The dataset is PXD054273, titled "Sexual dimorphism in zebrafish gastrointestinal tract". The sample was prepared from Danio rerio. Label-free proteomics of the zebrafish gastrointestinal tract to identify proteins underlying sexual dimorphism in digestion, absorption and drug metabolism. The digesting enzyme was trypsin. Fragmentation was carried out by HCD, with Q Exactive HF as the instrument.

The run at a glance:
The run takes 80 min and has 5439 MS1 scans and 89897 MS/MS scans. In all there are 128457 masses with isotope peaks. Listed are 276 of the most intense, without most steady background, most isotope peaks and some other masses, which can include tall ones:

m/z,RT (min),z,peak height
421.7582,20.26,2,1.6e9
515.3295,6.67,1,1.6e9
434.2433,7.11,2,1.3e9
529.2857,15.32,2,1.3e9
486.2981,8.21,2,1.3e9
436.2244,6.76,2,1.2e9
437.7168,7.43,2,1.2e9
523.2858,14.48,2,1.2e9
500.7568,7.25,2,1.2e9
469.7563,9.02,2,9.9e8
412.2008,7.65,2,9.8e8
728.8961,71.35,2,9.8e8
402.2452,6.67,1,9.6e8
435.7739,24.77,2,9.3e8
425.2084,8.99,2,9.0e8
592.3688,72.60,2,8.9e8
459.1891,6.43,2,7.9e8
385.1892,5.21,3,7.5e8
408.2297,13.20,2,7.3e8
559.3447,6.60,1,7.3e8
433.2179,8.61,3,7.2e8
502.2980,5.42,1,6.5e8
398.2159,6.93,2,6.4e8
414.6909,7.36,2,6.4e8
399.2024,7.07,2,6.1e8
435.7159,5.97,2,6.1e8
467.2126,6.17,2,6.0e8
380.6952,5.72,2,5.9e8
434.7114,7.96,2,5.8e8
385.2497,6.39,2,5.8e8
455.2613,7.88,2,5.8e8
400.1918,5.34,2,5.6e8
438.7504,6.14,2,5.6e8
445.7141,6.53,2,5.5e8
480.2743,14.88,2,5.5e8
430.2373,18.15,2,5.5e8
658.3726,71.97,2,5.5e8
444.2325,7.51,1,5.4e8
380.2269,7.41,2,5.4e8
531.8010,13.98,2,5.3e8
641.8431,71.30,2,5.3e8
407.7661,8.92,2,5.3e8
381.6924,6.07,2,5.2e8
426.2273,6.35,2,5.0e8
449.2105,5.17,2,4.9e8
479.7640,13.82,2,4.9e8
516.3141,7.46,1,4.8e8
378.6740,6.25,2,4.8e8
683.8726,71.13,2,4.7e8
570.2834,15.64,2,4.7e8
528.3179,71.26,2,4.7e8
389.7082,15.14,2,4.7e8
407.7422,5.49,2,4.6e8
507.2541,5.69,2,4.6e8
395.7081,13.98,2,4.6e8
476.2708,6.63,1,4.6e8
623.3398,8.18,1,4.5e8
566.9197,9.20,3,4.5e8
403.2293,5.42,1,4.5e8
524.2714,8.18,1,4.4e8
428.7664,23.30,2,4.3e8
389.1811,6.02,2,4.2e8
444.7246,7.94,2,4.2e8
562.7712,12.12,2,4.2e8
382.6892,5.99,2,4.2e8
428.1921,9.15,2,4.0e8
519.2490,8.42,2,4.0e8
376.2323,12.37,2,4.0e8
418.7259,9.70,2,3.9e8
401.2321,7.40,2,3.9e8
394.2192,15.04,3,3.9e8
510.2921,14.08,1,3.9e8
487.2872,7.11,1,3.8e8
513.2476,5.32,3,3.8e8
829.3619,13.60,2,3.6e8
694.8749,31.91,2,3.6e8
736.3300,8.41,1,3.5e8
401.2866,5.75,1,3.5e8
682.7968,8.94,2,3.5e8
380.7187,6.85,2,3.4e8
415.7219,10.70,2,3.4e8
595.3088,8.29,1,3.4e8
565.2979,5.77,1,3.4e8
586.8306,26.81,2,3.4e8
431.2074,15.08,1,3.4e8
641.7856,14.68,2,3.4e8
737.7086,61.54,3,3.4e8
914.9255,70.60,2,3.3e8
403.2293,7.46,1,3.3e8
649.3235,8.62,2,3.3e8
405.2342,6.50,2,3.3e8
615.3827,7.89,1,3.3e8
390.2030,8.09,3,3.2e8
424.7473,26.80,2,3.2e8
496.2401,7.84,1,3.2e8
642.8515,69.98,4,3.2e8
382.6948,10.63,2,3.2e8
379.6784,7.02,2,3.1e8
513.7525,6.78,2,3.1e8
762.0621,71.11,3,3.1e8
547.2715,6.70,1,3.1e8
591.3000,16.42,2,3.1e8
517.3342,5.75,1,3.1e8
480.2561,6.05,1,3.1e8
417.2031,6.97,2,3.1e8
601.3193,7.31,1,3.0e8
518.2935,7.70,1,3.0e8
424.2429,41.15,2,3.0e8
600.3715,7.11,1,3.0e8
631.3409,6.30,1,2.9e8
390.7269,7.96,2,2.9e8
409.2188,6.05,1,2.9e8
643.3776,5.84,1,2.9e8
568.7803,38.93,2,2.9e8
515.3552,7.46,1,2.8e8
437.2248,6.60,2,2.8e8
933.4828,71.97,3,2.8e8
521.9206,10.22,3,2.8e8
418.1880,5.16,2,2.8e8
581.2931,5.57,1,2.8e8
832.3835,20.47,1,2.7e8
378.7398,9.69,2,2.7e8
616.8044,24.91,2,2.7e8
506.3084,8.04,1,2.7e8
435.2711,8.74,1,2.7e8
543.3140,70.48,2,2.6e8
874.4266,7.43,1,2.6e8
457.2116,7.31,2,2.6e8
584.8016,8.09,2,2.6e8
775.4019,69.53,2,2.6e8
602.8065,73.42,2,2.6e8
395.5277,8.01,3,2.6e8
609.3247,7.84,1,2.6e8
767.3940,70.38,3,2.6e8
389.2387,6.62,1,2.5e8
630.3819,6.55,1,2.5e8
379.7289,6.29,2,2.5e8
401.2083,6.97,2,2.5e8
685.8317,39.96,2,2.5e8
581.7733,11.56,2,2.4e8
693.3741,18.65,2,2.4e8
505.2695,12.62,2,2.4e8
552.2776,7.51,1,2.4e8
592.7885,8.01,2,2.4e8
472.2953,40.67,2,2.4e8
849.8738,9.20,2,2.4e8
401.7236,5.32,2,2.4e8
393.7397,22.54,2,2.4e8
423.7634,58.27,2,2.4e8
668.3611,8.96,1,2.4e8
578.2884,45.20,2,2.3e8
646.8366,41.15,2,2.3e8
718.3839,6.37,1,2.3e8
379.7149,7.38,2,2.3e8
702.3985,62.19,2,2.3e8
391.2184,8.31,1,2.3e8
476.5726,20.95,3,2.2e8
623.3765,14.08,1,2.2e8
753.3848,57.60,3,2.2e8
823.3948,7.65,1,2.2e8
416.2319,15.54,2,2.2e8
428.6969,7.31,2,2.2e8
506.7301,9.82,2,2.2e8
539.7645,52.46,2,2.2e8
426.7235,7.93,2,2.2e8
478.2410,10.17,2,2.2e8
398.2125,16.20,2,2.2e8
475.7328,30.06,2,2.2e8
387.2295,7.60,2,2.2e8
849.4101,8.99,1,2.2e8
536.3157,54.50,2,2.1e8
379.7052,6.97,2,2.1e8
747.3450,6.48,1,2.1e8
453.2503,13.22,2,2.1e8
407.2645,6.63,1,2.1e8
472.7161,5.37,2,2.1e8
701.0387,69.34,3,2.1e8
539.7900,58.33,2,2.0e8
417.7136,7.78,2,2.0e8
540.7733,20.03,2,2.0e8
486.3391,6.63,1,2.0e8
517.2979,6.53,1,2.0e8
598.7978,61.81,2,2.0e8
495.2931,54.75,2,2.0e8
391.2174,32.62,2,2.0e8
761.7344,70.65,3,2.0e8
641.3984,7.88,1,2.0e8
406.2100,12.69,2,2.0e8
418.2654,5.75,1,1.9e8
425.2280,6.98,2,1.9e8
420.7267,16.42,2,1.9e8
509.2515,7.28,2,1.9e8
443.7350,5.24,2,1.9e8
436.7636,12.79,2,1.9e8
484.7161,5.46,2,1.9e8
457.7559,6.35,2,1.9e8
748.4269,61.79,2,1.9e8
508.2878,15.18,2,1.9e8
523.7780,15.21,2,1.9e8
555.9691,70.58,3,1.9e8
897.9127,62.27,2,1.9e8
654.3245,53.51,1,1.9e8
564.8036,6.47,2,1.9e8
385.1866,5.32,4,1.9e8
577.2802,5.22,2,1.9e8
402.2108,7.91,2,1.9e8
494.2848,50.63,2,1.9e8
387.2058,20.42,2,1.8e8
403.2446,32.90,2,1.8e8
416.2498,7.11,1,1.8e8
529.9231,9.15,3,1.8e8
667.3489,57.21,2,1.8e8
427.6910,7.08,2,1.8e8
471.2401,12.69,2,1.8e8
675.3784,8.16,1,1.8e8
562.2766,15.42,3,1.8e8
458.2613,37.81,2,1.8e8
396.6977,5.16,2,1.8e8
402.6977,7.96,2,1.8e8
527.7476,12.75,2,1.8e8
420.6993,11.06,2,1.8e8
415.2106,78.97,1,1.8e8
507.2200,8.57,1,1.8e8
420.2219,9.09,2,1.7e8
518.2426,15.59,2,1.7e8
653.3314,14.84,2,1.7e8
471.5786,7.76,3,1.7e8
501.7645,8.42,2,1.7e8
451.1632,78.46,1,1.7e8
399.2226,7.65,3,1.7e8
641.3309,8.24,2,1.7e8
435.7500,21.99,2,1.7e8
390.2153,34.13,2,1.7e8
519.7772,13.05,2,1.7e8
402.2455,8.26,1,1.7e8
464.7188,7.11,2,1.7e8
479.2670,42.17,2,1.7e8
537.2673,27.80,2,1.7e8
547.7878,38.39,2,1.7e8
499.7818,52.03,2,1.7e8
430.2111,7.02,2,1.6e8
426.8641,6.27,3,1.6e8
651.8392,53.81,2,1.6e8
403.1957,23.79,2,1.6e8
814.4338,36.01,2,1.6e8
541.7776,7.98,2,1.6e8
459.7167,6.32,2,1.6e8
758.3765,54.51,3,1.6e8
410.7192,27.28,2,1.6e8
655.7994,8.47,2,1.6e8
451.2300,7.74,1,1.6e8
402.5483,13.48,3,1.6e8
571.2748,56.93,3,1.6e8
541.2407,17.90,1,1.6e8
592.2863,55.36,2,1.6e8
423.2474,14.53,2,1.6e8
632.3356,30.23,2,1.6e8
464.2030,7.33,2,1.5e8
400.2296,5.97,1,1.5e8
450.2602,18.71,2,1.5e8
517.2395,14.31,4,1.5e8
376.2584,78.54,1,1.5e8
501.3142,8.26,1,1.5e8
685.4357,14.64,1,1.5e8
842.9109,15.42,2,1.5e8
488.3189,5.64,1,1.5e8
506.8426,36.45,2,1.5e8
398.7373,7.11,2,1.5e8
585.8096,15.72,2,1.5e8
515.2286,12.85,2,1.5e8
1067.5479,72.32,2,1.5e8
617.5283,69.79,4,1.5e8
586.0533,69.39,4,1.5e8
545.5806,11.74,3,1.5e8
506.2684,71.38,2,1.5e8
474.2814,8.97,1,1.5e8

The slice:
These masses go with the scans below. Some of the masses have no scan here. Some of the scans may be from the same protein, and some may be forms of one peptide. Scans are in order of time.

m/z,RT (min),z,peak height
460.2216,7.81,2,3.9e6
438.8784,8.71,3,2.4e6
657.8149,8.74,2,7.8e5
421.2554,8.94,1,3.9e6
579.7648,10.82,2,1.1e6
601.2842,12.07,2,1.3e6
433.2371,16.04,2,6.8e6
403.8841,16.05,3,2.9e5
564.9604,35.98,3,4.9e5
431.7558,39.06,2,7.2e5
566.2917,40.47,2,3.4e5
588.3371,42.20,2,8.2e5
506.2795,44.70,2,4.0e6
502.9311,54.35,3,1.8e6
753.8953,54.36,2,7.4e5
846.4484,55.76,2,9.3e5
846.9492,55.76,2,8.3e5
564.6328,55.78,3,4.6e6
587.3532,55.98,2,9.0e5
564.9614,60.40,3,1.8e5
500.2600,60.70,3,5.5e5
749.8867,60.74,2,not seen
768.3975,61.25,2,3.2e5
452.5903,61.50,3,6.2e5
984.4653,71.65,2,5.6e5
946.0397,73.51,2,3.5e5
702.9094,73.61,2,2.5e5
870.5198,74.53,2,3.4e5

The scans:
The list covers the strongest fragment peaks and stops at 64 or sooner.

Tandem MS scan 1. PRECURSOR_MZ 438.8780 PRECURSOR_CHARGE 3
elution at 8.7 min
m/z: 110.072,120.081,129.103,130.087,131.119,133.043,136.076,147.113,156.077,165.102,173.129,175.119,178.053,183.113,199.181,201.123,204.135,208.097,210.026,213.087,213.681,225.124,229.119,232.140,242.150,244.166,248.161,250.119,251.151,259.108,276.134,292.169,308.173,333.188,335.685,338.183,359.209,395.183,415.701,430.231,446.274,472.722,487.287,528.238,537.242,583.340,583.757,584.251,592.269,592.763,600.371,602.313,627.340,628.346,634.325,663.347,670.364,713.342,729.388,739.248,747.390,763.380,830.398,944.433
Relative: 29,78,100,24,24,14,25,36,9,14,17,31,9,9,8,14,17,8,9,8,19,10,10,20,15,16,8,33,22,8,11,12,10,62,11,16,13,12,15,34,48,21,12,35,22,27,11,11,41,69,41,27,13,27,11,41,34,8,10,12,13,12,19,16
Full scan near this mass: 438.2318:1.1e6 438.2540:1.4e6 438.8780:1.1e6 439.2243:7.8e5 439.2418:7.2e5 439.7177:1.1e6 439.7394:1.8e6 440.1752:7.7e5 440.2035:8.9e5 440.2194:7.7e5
ID: IQENC[Carbamidomethyl]SHITGR (prob. 0.99)
Ion assignments: 110.07 is H immonium; 133.04 is C(cam) immonium; 175.12 is y1; 225.12 is b2-NH3; 232.14 is y2; 242.15 is b2; 292.17 is y5(2+); 333.19 is y3; 335.69 is y6(2+); 338.18 is internal SHI; 415.70 is y7(2+); 446.27 is y4; 472.72 is y8(2+); 528.24 is y9-H2O(2+); 537.24 is y9(2+); 592.27 is y10-H2O(2+); 592.76 is y10-NH3(2+); 670.36 is y6; 830.40 is y7; 944.43 is y8

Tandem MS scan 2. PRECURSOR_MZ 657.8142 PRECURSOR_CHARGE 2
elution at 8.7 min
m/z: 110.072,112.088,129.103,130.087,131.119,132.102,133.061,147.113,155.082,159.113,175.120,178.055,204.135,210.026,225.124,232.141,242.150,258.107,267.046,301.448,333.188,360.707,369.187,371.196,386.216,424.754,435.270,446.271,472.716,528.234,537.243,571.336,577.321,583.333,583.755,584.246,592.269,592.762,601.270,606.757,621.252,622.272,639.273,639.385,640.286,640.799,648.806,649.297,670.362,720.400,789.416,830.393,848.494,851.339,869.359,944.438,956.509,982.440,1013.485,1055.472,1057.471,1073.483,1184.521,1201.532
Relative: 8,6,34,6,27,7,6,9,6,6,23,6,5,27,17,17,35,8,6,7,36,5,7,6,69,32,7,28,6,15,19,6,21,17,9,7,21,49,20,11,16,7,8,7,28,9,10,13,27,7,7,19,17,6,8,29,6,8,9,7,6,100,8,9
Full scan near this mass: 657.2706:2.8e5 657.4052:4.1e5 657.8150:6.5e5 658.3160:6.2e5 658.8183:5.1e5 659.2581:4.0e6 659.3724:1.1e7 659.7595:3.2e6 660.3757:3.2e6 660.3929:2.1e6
Same neutral mass as scan 1, at another charge and at about the same time. The peaks in common include scan 1's y2, y3, y4, y6, y7, y8, y8(2+) and y9(2+).
ID: IQENC[Carbamidomethyl]SHITGR (prob. 0.99)
Ion assignments: 110.07 is H immonium; 112.09 is R-NH3 immonium; 175.12 is y1; 225.12 is b2-NH3; 232.14 is y2; 242.15 is b2; 258.11 is internal QE; 333.19 is y3; 371.20 is b3; 446.27 is y4; 472.72 is y8(2+); 528.23 is y9-H2O(2+); 537.24 is y9(2+); 583.33 is y5; 592.27 is y10-H2O(2+); 592.76 is y10-NH3(2+); 601.27 is y10(2+); 648.81 is p-H2O(2+); 649.30 is p-NH3(2+); 670.36 is y6; 830.39 is y7; 851.34 is b7-H2O; 869.36 is b7; 944.44 is y8; 982.44 is b8; 1055.47 is y9-H2O; 1073.48 is y9; 1184.52 is y10-NH3; 1201.53 is y10

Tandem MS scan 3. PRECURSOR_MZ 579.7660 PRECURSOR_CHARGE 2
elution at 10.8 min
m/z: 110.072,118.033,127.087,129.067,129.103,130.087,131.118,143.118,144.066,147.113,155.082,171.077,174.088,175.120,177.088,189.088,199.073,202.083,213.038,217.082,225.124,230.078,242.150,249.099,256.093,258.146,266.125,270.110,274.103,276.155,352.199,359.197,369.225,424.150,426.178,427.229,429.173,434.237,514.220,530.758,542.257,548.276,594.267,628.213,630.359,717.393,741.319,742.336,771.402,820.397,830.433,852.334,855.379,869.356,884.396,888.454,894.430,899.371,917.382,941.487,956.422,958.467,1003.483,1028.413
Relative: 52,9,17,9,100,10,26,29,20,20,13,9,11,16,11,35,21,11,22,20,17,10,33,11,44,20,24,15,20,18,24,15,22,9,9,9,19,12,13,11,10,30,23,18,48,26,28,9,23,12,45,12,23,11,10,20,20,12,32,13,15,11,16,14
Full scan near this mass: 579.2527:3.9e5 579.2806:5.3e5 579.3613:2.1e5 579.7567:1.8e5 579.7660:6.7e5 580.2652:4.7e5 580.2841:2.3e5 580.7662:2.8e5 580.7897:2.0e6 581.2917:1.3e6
Relative to scan 2, this peptide measures about 156.10 Da lighter. The peaks in common include scan 2's b2 and b7. Moved by the same mass: that scan's y3 to 177.09 (y2 here), y5 to 427.23 (y4 here), y9 to 917.38 (y8 here).
ID: IQENC[Carbamidomethyl]SHITG (prob. 0.99)
Ion assignments: 110.07 is H immonium; 177.09 is y2; 225.12 is b2-NH3; 242.15 is b2; 426.18 is b7-H2O(2+); 427.23 is y4; 514.22 is y9-H2O(2+); 542.26 is b9(2+); 852.33 is b7-NH3; 869.36 is b7; 899.37 is y8-H2O; 917.38 is y8; 1028.41 is y9-NH3

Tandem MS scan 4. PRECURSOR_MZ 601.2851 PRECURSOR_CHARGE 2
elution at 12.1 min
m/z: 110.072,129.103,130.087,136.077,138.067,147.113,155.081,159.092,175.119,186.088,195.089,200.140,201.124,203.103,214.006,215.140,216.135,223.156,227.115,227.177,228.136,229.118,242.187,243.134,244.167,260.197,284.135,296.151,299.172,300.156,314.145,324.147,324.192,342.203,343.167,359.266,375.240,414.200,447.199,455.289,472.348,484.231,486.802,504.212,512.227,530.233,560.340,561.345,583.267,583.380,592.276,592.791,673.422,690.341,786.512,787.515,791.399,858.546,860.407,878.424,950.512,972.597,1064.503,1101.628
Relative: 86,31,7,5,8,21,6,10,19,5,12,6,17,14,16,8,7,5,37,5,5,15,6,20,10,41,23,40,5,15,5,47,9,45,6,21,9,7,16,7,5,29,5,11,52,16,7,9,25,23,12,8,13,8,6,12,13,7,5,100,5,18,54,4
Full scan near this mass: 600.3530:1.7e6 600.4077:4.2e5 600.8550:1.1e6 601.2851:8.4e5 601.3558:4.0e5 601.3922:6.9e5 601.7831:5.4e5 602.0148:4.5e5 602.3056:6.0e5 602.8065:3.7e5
ID: HWSTGEETVR (prob. 0.99)
Ion assignments: 110.07 is H immonium; 159.09 is W immonium; 175.12 is y1; 201.12 is internal TV; 296.15 is a2; 324.15 is b2; 375.24 is y3; 484.23 is a4; 512.23 is b4; 592.28 is p-H2O(2+); 690.34 is y6; 791.40 is y7; 860.41 is y8-H2O; 878.42 is y8; 1064.50 is y9

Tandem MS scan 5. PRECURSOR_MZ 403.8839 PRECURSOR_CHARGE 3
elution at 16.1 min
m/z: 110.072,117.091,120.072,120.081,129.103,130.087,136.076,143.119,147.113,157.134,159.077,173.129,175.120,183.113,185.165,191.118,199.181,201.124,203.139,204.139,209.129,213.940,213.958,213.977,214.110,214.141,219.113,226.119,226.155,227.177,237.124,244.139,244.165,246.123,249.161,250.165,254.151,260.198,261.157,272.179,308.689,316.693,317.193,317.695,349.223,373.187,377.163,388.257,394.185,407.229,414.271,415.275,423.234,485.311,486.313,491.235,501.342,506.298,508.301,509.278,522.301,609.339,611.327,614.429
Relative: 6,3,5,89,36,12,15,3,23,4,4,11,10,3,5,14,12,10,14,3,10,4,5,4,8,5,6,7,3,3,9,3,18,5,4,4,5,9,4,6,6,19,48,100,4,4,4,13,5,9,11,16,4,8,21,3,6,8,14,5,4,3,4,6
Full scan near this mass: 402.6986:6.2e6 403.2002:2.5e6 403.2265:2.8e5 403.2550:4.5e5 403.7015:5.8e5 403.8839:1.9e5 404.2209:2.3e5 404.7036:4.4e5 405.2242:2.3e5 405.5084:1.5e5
ID: QHGAPPLTFNK (prob. 0.30)
Ion assignments: 110.07 is H immonium; 120.08 is F immonium; 129.10 is y1-H2O; 130.09 is y1-NH3; 147.11 is y1; 226.12 is internal GAP; 246.12 is b5(2+); 261.16 is y2; 377.16 is b4-NH3; 394.19 is b4; 491.24 is b5; 509.28 is y4

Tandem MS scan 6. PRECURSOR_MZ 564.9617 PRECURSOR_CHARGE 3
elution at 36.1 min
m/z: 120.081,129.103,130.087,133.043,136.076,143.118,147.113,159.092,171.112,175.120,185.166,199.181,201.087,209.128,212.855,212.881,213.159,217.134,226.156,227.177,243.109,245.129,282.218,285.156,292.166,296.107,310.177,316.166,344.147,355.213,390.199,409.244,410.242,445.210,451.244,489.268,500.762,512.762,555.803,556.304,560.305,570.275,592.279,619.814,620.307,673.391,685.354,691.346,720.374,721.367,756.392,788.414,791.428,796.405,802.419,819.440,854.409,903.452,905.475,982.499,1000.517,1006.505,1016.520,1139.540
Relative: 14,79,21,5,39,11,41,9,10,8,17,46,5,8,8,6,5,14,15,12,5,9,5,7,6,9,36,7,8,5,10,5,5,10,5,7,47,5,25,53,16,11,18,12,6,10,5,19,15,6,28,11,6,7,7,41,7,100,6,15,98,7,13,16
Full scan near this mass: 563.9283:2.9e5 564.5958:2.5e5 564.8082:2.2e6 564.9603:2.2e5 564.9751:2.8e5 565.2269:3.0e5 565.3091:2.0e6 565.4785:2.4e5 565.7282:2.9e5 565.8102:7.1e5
ID: VAGNIVN[Deamidated]DINEHLQR (prob. 0.65)
Ion assignments: 143.12 is a2; 171.11 is b2; 175.12 is y1; 512.76 is y8(2+); 570.28 is y9(2+); 619.81 is y10(2+); 796.41 is y6; 1006.51 is y8-H2O; 1139.54 is y9

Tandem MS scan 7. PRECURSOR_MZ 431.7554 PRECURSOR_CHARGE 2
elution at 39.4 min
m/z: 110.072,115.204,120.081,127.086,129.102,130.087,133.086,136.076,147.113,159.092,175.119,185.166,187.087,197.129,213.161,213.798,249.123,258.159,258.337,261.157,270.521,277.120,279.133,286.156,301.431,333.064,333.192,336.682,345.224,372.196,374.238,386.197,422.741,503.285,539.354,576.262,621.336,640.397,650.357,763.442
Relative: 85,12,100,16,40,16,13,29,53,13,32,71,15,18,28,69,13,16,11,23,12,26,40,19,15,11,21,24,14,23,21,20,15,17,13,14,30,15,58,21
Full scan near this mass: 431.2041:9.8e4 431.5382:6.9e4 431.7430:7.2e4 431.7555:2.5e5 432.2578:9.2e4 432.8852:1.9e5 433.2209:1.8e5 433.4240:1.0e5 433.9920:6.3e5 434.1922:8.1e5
ID: VLFEINK (prob. 0.99)
Ion assignments: 120.08 is F immonium; 129.10 is y1-H2O; 130.09 is y1-NH3; 147.11 is y1; 185.17 is a2; 213.16 is b2; 261.16 is y2; 374.24 is y3; 503.29 is y4; 650.36 is y5; 763.44 is y6

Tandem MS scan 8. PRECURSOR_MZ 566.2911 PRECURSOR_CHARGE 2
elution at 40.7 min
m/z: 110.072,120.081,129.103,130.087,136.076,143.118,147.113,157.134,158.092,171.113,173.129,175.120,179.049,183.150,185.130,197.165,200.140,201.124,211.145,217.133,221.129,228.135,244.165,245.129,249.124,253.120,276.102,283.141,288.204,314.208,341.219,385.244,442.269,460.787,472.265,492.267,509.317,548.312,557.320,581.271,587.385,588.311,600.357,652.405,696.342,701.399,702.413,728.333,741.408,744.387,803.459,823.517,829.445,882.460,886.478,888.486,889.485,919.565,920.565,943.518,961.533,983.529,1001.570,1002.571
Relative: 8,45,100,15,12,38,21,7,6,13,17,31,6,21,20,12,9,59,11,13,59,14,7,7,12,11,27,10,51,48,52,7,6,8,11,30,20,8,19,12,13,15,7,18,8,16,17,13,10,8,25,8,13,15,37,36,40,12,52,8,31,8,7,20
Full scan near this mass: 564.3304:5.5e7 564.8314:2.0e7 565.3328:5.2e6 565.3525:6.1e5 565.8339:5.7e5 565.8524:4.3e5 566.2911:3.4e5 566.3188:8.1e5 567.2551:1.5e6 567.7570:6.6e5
ID: TFDDPLTPPK as its M+1 isotope (prob. 0.90)
Ion assignments: 120.08 is F immonium; 129.10 is y1-H2O; 130.09 is y1-NH3; 147.11 is y1; 221.13 is a2; 244.17 is y2; 249.12 is b2; 341.22 is y3; 442.27 is y4; 652.41 is y6; 882.46 is y8

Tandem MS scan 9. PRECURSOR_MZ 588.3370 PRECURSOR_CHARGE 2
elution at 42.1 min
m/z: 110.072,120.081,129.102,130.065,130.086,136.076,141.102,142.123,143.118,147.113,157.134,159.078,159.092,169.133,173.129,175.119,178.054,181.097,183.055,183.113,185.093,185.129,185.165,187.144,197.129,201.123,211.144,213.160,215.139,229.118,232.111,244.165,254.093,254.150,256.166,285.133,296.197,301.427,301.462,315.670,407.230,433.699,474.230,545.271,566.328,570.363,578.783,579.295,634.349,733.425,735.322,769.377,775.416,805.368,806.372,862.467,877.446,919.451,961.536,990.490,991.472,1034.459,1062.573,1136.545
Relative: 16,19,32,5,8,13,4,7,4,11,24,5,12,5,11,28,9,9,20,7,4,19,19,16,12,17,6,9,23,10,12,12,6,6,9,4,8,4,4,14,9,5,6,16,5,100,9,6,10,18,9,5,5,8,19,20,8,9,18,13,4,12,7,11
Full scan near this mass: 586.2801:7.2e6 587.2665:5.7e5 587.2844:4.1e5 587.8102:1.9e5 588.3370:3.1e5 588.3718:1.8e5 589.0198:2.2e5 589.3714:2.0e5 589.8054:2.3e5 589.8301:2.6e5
ID: LTVEVVQYPK (prob. 0.99)
Ion assignments: 129.10 is y1-H2O; 130.09 is y1-NH3; 136.08 is Y immonium; 147.11 is y1; 187.14 is a2; 197.13 is b2-H2O; 215.14 is b2; 244.17 is y2; 296.20 is b3-H2O; 407.23 is y3; 733.43 is y6; 862.47 is y7; 961.54 is y8

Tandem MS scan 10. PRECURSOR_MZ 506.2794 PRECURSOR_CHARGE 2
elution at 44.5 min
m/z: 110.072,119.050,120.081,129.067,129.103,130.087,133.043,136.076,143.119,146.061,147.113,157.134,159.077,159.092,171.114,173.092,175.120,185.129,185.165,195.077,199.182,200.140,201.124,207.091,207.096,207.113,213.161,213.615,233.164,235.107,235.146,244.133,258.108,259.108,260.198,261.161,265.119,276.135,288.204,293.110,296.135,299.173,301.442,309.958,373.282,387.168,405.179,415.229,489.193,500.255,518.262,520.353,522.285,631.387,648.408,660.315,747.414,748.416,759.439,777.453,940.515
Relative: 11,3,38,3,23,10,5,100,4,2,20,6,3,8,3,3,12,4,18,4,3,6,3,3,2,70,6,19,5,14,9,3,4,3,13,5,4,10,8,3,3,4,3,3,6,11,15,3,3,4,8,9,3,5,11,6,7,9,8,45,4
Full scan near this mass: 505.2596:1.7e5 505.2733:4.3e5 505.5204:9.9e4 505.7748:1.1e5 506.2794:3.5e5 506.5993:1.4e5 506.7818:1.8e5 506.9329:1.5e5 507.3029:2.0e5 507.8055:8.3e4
ID: AYEQFIIK (prob. 0.99)
Ion assignments: 120.08 is F immonium; 129.10 is y1-H2O; 130.09 is y1-NH3; 136.08 is Y immonium; 147.11 is y1; 207.11 is a2; 233.16 is internal FI-CO; 235.11 is b2; 258.11 is internal EQ; 260.20 is y2; 261.16 is internal FI; 276.14 is internal QF; 373.28 is y3; 387.17 is internal EQF-H2O; 405.18 is internal EQF; 518.26 is internal EQFI; 520.35 is y4; 631.39 is y5-NH3; 648.41 is y5; 759.44 is y6-H2O; 777.45 is y6; 940.52 is y7

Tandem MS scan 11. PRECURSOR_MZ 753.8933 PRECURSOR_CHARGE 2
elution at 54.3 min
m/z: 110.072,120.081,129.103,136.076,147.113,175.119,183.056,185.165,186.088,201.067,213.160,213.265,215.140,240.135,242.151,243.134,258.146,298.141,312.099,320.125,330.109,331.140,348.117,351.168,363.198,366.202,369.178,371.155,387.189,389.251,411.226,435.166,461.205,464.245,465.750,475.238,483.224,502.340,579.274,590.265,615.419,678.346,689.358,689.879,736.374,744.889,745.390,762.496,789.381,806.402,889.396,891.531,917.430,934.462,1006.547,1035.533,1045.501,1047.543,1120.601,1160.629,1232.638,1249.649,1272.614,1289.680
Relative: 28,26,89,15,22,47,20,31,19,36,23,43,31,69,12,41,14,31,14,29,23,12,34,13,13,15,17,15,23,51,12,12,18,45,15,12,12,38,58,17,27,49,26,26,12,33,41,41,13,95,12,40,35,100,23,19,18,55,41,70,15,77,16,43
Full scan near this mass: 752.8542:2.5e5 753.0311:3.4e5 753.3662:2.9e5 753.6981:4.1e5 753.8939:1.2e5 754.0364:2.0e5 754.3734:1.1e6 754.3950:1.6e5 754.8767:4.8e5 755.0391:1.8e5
ID: EKENDEFLITLR (prob. 0.99)
Ion assignments: 120.08 is F immonium; 175.12 is y1; 240.14 is b2-H2O; 258.15 is b2; 369.18 is b3-H2O; 387.19 is b3; 389.25 is y3; 483.22 is b4-H2O; 502.34 is y4; 615.42 is y5; 744.89 is p-H2O(2+); 745.39 is p-NH3(2+); 762.50 is y6; 891.53 is y7; 1120.60 is y9; 1249.65 is y10

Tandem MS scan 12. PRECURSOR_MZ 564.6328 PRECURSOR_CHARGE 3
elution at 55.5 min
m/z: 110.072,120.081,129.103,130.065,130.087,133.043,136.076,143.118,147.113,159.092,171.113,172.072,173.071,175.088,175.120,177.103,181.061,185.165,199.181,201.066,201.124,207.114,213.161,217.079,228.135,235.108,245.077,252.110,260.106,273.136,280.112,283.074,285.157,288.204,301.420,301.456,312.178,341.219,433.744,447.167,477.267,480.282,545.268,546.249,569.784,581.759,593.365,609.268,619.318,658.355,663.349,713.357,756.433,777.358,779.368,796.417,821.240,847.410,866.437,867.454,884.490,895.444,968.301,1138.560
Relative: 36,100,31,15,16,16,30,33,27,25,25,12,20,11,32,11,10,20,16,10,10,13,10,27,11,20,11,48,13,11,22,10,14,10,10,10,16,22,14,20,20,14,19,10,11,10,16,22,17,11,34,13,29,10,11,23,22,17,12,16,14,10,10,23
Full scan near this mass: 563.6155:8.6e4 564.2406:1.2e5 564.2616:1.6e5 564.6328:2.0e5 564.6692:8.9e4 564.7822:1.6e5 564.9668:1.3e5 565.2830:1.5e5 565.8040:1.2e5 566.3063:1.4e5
ID: VAGNIVNDINEHLQR (prob. 0.90)
Ion assignments: 110.07 is H immonium; 143.12 is a2; 171.11 is b2; 175.12 is y1; 228.14 is b3; 569.78 is y9(2+); 619.32 is y10(2+); 1138.56 is y9
Apparently also in the isolation window: DEQYLSFVK [z=2] - 147.11 is y1; 245.08 is b2; 480.28 is y4; 593.37 is y5; 756.43 is y6; 884.49 is y7

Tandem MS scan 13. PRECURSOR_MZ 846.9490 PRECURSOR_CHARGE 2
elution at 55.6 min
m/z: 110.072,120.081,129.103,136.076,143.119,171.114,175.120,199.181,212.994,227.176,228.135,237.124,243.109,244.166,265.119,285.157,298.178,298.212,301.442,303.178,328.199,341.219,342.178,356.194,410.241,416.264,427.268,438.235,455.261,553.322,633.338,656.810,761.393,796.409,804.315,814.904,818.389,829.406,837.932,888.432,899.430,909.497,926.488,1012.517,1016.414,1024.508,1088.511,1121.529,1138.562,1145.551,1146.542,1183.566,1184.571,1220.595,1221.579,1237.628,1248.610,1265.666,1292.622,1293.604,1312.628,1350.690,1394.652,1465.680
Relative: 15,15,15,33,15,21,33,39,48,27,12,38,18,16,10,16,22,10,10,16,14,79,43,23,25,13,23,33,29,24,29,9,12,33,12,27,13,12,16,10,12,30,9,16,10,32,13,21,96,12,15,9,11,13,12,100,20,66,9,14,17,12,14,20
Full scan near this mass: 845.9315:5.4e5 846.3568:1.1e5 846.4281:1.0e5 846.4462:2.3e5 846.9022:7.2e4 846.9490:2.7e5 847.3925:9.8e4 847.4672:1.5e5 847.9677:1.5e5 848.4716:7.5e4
ID: VAGNIVNDINEHLQR as its M+1 isotope (prob. 0.99)
Ion assignments: 110.07 is H immonium; 143.12 is a2; 171.11 is b2; 175.12 is y1; 228.14 is b3; 243.11 is internal AGN; 285.16 is internal GNI; 303.18 is y2; 342.18 is b4; 356.19 is internal AGNI; 416.26 is y3; 427.27 is a5; 438.24 is b5-NH3; 455.26 is b5; 553.32 is y4; 761.39 is y13(2+); 796.41 is y6; 837.93 is p-NH3(2+); 909.50 is y7; 1024.51 is y8; 1121.53 is y9-NH3; 1138.56 is y9; 1220.60 is y10-NH3; 1237.63 is y10

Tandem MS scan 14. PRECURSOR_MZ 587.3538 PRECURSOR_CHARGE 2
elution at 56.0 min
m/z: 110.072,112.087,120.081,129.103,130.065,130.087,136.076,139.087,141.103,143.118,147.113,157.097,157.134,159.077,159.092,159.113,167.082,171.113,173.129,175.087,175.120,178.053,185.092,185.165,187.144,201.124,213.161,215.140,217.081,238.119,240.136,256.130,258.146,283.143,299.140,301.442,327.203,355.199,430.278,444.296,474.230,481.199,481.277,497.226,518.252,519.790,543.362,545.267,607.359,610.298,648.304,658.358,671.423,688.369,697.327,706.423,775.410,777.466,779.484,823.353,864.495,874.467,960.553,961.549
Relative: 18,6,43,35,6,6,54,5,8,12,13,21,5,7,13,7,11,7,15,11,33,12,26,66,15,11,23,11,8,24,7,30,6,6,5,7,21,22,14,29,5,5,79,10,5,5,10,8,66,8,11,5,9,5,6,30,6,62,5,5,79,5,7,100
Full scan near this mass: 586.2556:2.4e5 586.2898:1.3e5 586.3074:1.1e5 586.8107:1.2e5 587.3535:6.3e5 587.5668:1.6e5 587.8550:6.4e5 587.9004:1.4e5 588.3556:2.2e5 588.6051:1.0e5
ID: LVPSAVYGIVR (prob. 0.99)
Ion assignments: 112.09 is R-NH3 immonium; 136.08 is Y immonium; 143.12 is internal AV-CO; 157.10 is internal PS-CO; 159.08 is internal SA; 167.08 is internal PS-H2O; 171.11 is internal AV; 175.12 is y1; 185.09 is internal PS; 185.17 is a2; 213.16 is b2; 238.12 is internal PSA-H2O; 240.14 is internal SAV-H2O; 256.13 is internal PSA; 258.15 is internal SAV; 355.20 is internal VPSA; 444.30 is y4; 481.28 is y9(2+); 607.36 is y5; 706.42 is y6; 777.47 is y7; 864.50 is y8; 961.55 is y9

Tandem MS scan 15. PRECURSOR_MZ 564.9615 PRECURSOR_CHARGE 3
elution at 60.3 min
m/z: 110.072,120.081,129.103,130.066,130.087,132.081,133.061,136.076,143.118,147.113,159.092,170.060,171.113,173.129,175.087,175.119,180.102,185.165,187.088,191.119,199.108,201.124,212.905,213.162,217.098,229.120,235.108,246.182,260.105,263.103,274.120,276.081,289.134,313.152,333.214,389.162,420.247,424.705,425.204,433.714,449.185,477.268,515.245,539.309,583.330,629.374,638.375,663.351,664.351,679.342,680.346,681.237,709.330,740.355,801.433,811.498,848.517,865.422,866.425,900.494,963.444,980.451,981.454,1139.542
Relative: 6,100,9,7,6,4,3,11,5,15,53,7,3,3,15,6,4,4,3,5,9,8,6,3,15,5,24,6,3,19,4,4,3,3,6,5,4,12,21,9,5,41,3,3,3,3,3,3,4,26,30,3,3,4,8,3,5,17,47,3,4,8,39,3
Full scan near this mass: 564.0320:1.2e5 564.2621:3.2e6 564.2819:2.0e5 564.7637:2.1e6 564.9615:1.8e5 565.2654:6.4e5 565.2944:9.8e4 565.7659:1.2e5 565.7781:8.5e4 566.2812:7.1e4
ID: no confident match

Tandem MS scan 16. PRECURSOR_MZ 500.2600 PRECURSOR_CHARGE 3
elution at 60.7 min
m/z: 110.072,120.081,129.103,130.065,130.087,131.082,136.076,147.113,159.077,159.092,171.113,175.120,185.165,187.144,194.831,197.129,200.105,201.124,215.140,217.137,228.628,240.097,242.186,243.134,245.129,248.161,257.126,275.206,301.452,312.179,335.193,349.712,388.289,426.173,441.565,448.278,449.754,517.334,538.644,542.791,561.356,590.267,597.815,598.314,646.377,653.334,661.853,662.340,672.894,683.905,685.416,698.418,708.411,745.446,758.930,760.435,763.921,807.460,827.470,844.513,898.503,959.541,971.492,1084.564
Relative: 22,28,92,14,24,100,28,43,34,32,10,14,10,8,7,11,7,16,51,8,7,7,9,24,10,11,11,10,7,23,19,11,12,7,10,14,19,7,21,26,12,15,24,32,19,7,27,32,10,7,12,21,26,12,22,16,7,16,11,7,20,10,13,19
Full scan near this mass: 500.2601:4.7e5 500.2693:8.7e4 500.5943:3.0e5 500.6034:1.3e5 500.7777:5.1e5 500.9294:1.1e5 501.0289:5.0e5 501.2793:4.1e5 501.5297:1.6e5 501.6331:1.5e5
ID: SAQQWAEHLLSTK (prob. 0.99)
Ion assignments: 110.07 is H immonium; 129.10 is y1-H2O; 130.09 is y1-NH3; 131.08 is a2; 147.11 is y1; 159.08 is b2; 159.09 is y3-H2O(2+); 200.11 is internal AQ; 201.12 is internal LS; 248.16 is y2; 257.13 is internal QQ; 335.19 is y3; 349.71 is y6(2+); 448.28 is y4; 449.75 is y8(2+); 542.79 is y9(2+); 561.36 is y5; 597.82 is y10-H2O(2+); 598.31 is y10-NH3(2+); 661.85 is y11-H2O(2+); 662.34 is y11-NH3(2+); 698.42 is y6; 827.47 is y7; 898.50 is y8; 1084.56 is y9

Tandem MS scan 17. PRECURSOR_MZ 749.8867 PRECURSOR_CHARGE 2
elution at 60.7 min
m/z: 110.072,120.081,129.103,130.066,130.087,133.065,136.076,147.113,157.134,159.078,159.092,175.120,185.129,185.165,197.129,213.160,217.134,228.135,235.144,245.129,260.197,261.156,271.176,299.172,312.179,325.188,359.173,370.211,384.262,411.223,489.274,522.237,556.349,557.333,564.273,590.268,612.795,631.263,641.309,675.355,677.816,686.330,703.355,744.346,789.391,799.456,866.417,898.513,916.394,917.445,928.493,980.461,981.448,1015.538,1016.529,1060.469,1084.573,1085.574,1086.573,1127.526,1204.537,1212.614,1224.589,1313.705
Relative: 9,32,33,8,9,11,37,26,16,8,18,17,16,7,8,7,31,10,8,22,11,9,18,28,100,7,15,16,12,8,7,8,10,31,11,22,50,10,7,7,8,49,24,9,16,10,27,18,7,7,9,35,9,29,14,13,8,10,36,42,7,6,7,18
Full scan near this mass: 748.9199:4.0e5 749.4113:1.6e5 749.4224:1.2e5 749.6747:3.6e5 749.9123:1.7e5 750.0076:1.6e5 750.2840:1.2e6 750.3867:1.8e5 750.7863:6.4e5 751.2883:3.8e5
The same neutral mass as scan 16, at another charge and at about the same time. Shared peaks include scan 16's b2, y1, y8 and y9.
ID: SAQQWAEHLLSTK (prob. 0.90)
Ion assignments: 110.07 is H immonium; 129.10 is y1-H2O; 130.09 is y1-NH3; 147.11 is y1; 159.08 is b2; 159.09 is W immonium; 898.51 is y8; 1084.57 is y9; 1085.57 is y9 M+1; 1212.61 is y10
Apparently also in the isolation window: IAGGLASELEPVVDK [z=2] - 185.13 is b2; 299.17 is b4; 557.33 is y5; 799.46 is y7; 928.49 is y8; 1086.57 is y10

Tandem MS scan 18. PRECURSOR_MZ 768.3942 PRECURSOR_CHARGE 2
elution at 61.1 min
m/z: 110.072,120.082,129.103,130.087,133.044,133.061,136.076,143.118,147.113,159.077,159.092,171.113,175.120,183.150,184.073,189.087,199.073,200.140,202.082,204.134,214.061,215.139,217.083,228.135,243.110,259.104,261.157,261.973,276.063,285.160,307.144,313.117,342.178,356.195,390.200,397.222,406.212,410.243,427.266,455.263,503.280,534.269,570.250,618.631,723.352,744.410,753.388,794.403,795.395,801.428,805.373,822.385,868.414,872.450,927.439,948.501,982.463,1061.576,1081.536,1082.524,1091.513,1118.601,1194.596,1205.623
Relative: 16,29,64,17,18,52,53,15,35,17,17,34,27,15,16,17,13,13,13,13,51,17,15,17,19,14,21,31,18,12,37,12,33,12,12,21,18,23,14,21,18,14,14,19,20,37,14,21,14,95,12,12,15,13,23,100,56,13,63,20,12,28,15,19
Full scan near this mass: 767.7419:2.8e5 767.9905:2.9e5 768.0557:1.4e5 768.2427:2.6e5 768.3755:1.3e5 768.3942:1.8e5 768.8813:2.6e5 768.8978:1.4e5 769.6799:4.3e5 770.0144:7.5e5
Relative to scan 12, this peptide measures about 156.10 Da lighter. Shared peaks include scan 12's b2 and b3. Shifted by that mass: that scan's y9 to 982.46 (y8 here).
ID: VAGNIVNDINEHLQ (prob. 0.99)
Ion assignments: 110.07 is H immonium; 143.12 is a2; 171.11 is b2; 200.14 is a3; 228.14 is b3; 243.11 is internal AGN; 342.18 is b4; 356.20 is internal AGNI; 397.22 is y3; 427.27 is a5; 455.26 is b5; 753.39 is y6; 868.41 is y7; 982.46 is y8; 1081.54 is y9

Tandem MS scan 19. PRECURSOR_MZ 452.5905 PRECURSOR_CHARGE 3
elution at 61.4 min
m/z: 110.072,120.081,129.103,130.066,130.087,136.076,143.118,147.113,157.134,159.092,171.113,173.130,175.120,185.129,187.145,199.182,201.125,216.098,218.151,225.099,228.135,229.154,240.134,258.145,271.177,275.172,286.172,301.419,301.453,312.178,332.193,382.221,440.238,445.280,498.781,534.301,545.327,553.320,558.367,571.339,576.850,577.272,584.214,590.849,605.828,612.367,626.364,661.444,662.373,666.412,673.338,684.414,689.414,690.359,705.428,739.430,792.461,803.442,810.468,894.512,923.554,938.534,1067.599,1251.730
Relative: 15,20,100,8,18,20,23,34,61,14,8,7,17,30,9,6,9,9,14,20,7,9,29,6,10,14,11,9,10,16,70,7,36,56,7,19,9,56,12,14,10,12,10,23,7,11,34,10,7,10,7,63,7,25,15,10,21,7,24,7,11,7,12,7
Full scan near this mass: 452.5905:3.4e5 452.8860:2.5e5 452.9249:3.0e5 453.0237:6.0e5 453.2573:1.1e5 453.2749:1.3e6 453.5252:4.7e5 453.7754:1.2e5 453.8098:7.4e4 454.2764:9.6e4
ID: KWFDLIIQHR (prob. 0.99)
Ion assignments: 110.07 is H immonium; 120.08 is F immonium; 159.09 is W immonium; 175.12 is y1; 312.18 is y2; 440.24 is y3; 553.32 is y4; 577.27 is b4; 605.83 is y9-NH3(2+); 666.41 is y5; 673.34 is b5-NH3; 690.36 is b5; 803.44 is b6; 894.51 is y7

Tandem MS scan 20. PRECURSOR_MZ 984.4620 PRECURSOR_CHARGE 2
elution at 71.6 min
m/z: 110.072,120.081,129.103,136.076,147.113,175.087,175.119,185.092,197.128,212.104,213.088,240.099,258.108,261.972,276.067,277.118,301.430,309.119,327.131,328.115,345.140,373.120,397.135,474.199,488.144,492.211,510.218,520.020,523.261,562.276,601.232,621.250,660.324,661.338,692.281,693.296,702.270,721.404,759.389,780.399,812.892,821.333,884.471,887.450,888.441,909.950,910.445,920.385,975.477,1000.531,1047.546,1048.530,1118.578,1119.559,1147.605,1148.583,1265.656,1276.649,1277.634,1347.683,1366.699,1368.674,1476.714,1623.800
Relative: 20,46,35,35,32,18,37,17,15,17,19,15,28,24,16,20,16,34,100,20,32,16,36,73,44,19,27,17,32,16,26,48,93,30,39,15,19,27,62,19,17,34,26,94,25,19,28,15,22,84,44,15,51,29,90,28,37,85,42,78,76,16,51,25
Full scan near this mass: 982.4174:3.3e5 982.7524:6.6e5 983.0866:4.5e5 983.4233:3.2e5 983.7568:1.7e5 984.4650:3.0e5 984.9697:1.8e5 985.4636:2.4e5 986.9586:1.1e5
ID: [Acetyl]-AGSSFEAEFLQVHNAYR (prob. 0.99)
Ion assignments: 110.07 is H immonium; 120.08 is F immonium; 136.08 is Y immonium; 175.12 is y1; 240.10 is b3-H2O; 258.11 is b3; 277.12 is internal FE; 327.13 is b4-H2O; 345.14 is b4; 474.20 is b5-H2O; 492.21 is b5; 523.26 is y4; 621.25 is b6; 660.32 is y5; 692.28 is b7; 759.39 is y6; 821.33 is b8; 887.45 is y7; 1000.53 is y8; 1147.61 is y9; 1276.65 is y10; 1347.68 is y11; 1476.71 is y12; 1623.80 is y13

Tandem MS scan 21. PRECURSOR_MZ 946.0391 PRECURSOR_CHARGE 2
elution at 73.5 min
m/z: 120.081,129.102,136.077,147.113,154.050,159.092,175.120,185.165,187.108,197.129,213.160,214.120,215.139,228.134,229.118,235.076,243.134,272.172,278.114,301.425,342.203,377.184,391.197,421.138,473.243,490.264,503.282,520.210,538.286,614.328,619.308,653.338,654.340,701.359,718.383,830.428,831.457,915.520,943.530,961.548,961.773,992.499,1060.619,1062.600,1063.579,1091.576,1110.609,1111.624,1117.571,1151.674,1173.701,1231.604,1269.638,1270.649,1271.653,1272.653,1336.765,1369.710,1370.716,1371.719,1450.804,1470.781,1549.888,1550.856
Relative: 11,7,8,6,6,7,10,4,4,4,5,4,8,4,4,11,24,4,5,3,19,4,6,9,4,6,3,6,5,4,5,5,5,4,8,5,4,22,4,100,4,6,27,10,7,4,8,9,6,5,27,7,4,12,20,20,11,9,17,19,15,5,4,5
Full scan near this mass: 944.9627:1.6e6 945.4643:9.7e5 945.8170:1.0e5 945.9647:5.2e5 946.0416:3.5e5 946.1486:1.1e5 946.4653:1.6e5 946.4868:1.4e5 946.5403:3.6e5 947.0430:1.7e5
ID: IEVVNYLVPSAVYGIVR (prob. 0.99)
Ion assignments: 136.08 is Y immonium; 175.12 is y1; 185.17 is internal LV-CO; 197.13 is internal VP; 213.16 is internal LV; 214.12 is internal VN; 215.14 is a2; 229.12 is internal EV; 243.13 is b2; 278.11 is internal NY; 342.20 is b3; 377.18 is internal VNY; 391.20 is internal NYL; 490.26 is internal VNYL; 538.29 is b5-NH3; 701.36 is b6-NH3; 718.38 is b6; 831.46 is b7; 943.53 is y9-H2O; 961.55 is y9; 1060.62 is y10; 1173.70 is y11; 1336.77 is y12; 1450.80 is y13; 1549.89 is y14

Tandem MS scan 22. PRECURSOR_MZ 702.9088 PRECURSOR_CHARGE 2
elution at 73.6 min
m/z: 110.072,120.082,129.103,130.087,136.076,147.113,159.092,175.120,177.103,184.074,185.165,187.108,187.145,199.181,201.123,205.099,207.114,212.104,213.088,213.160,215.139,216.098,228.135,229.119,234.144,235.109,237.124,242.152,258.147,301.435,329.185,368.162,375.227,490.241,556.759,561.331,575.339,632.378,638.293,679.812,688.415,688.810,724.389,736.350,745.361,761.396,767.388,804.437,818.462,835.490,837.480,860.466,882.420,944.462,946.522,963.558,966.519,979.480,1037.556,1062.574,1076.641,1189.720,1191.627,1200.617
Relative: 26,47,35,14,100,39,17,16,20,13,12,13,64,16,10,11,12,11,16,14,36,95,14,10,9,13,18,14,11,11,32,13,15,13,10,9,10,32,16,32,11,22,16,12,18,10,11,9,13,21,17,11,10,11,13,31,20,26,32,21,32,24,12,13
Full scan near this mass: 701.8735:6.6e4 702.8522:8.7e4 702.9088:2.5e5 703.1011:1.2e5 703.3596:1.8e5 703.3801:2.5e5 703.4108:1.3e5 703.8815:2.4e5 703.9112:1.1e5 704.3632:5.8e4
ID: SQILQFLSIVEK (prob. 0.99)
Ion assignments: 120.08 is F immonium; 129.10 is y1-H2O; 130.09 is y1-NH3; 147.11 is y1; 216.10 is b2; 258.15 is y2-H2O; 329.19 is b3; 375.23 is y3; 575.34 is y5; 688.42 is y6; 818.46 is y7-NH3; 835.49 is y7; 946.52 is y8-NH3; 963.56 is y8; 1076.64 is y9; 1189.72 is y10

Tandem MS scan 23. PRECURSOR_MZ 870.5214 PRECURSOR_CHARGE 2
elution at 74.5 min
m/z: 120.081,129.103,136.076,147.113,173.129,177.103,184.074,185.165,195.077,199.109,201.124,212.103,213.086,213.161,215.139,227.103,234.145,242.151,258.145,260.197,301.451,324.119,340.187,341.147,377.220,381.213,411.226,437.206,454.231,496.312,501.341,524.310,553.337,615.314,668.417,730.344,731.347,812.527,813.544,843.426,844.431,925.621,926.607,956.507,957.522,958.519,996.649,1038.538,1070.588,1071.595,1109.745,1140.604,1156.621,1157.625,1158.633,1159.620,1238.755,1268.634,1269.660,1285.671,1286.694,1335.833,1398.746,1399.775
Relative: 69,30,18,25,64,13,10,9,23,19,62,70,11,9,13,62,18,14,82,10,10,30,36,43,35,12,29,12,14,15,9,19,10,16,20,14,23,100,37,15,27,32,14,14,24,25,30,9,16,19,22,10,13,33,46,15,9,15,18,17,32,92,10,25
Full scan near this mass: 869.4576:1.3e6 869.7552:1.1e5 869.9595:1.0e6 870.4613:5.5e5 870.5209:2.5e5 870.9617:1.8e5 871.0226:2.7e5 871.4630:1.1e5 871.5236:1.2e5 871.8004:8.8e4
ID: SIGFPELALPTIIQLK (prob. 0.99)
Ion assignments: 120.08 is F immonium; 129.10 is y1-H2O; 147.11 is y1; 173.13 is a2; 201.12 is b2; 258.15 is b3; 260.20 is y2; 340.19 is internal PEL; 411.23 is internal PELA; 501.34 is y4; 524.31 is internal PELAL; 553.34 is internal PTIIQ; 668.42 is y12(2+); 812.53 is y7; 996.65 is y9; 1335.83 is y12

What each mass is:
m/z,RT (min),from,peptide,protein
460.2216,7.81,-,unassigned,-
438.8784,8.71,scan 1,IQENC[Carbamidomethyl]SHITGR,noc2l
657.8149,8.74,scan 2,IQENC[Carbamidomethyl]SHITGR,noc2l
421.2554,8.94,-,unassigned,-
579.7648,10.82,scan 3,IQENC[Carbamidomethyl]SHITG,noc2l
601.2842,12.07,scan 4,HWSTGEETVR,noc2l
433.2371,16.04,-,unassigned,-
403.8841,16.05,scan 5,QHGAPPLTFNK (only a guess),"glipr2, if the peptide is right"
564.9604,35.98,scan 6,VAGNIVN[Deamidated]DINEHLQR (uncertain),"si:ch211-288g17.4, if the peptide is right"
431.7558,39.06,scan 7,VLFEINK,si:ch211-288g17.4
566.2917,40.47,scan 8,TFDDPLTPPK as its M+1 isotope,Cystatin-A-like (A0A8M2BFV8)
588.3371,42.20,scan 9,LTVEVVQYPK,Cystatin-A-like (A0A8M2BFV8)
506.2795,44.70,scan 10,AYEQFIIK,si:ch211-288g17.4
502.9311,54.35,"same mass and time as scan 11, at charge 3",EKENDEFLITLR,si:ch211-288g17.4
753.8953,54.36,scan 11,EKENDEFLITLR,si:ch211-288g17.4
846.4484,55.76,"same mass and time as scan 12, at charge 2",VAGNIVNDINEHLQR,si:ch211-288g17.4
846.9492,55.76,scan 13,VAGNIVNDINEHLQR as its M+1 isotope,si:ch211-288g17.4
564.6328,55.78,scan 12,VAGNIVNDINEHLQR,si:ch211-288g17.4
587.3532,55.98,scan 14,LVPSAVYGIVR,erlin2
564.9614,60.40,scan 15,unassigned,-
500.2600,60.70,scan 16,SAQQWAEHLLSTK,glipr2
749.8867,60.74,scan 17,SAQQWAEHLLSTK,glipr2
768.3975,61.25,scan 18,VAGNIVNDINEHLQ,si:ch211-288g17.4
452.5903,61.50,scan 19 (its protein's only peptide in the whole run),KWFDLIIQHR,aldh5a1 (rests on one peptide)
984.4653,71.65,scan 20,[Acetyl]-AGSSFEAEFLQVHNAYR,glipr2
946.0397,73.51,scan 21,IEVVNYLVPSAVYGIVR,erlin2
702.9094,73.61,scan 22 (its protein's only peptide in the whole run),SQILQFLSIVEK,dusp23a (rests on one peptide)
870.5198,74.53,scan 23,SIGFPELALPTIIQLK,noc2l

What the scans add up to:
- Scans 1, 2, 3, 4 and 23: 4 peptides of NOC2-like nucleolar-associated transcriptional repressor (noc2l, F1QFC4). These scans cover residues 299-308, 538-553 and 575-585 of its 752 residues.
- Scans 7, 10, 11, 12, 13 and 18: 5 peptides of Si:ch211-288g17.4 (si:ch211-288g17.4, F6NMD4). These scans cover residues 185-199, 203-210, 220-231 and 426-432 of its 529 residues. Scan 6 may belong here too.
- Scans 8 and 9: 2 peptides of Cystatin-A-like (LOC101886910, A0A8M2BFV8). These scans cover residues 81-100 of its 106 residues.
- Scans 14 and 21: 2 peptides of Erlin-2 (erlin2, A3QK16). These scans cover residues 88-104 of its 331 residues.
- Scans 16, 17 and 20: 2 peptides of GLI pathogenesis-related 2 (glipr2, A0A8M9QEP8). These scans cover residues 2-18 and 35-47 of its 543 residues. Scan 5 may belong here too.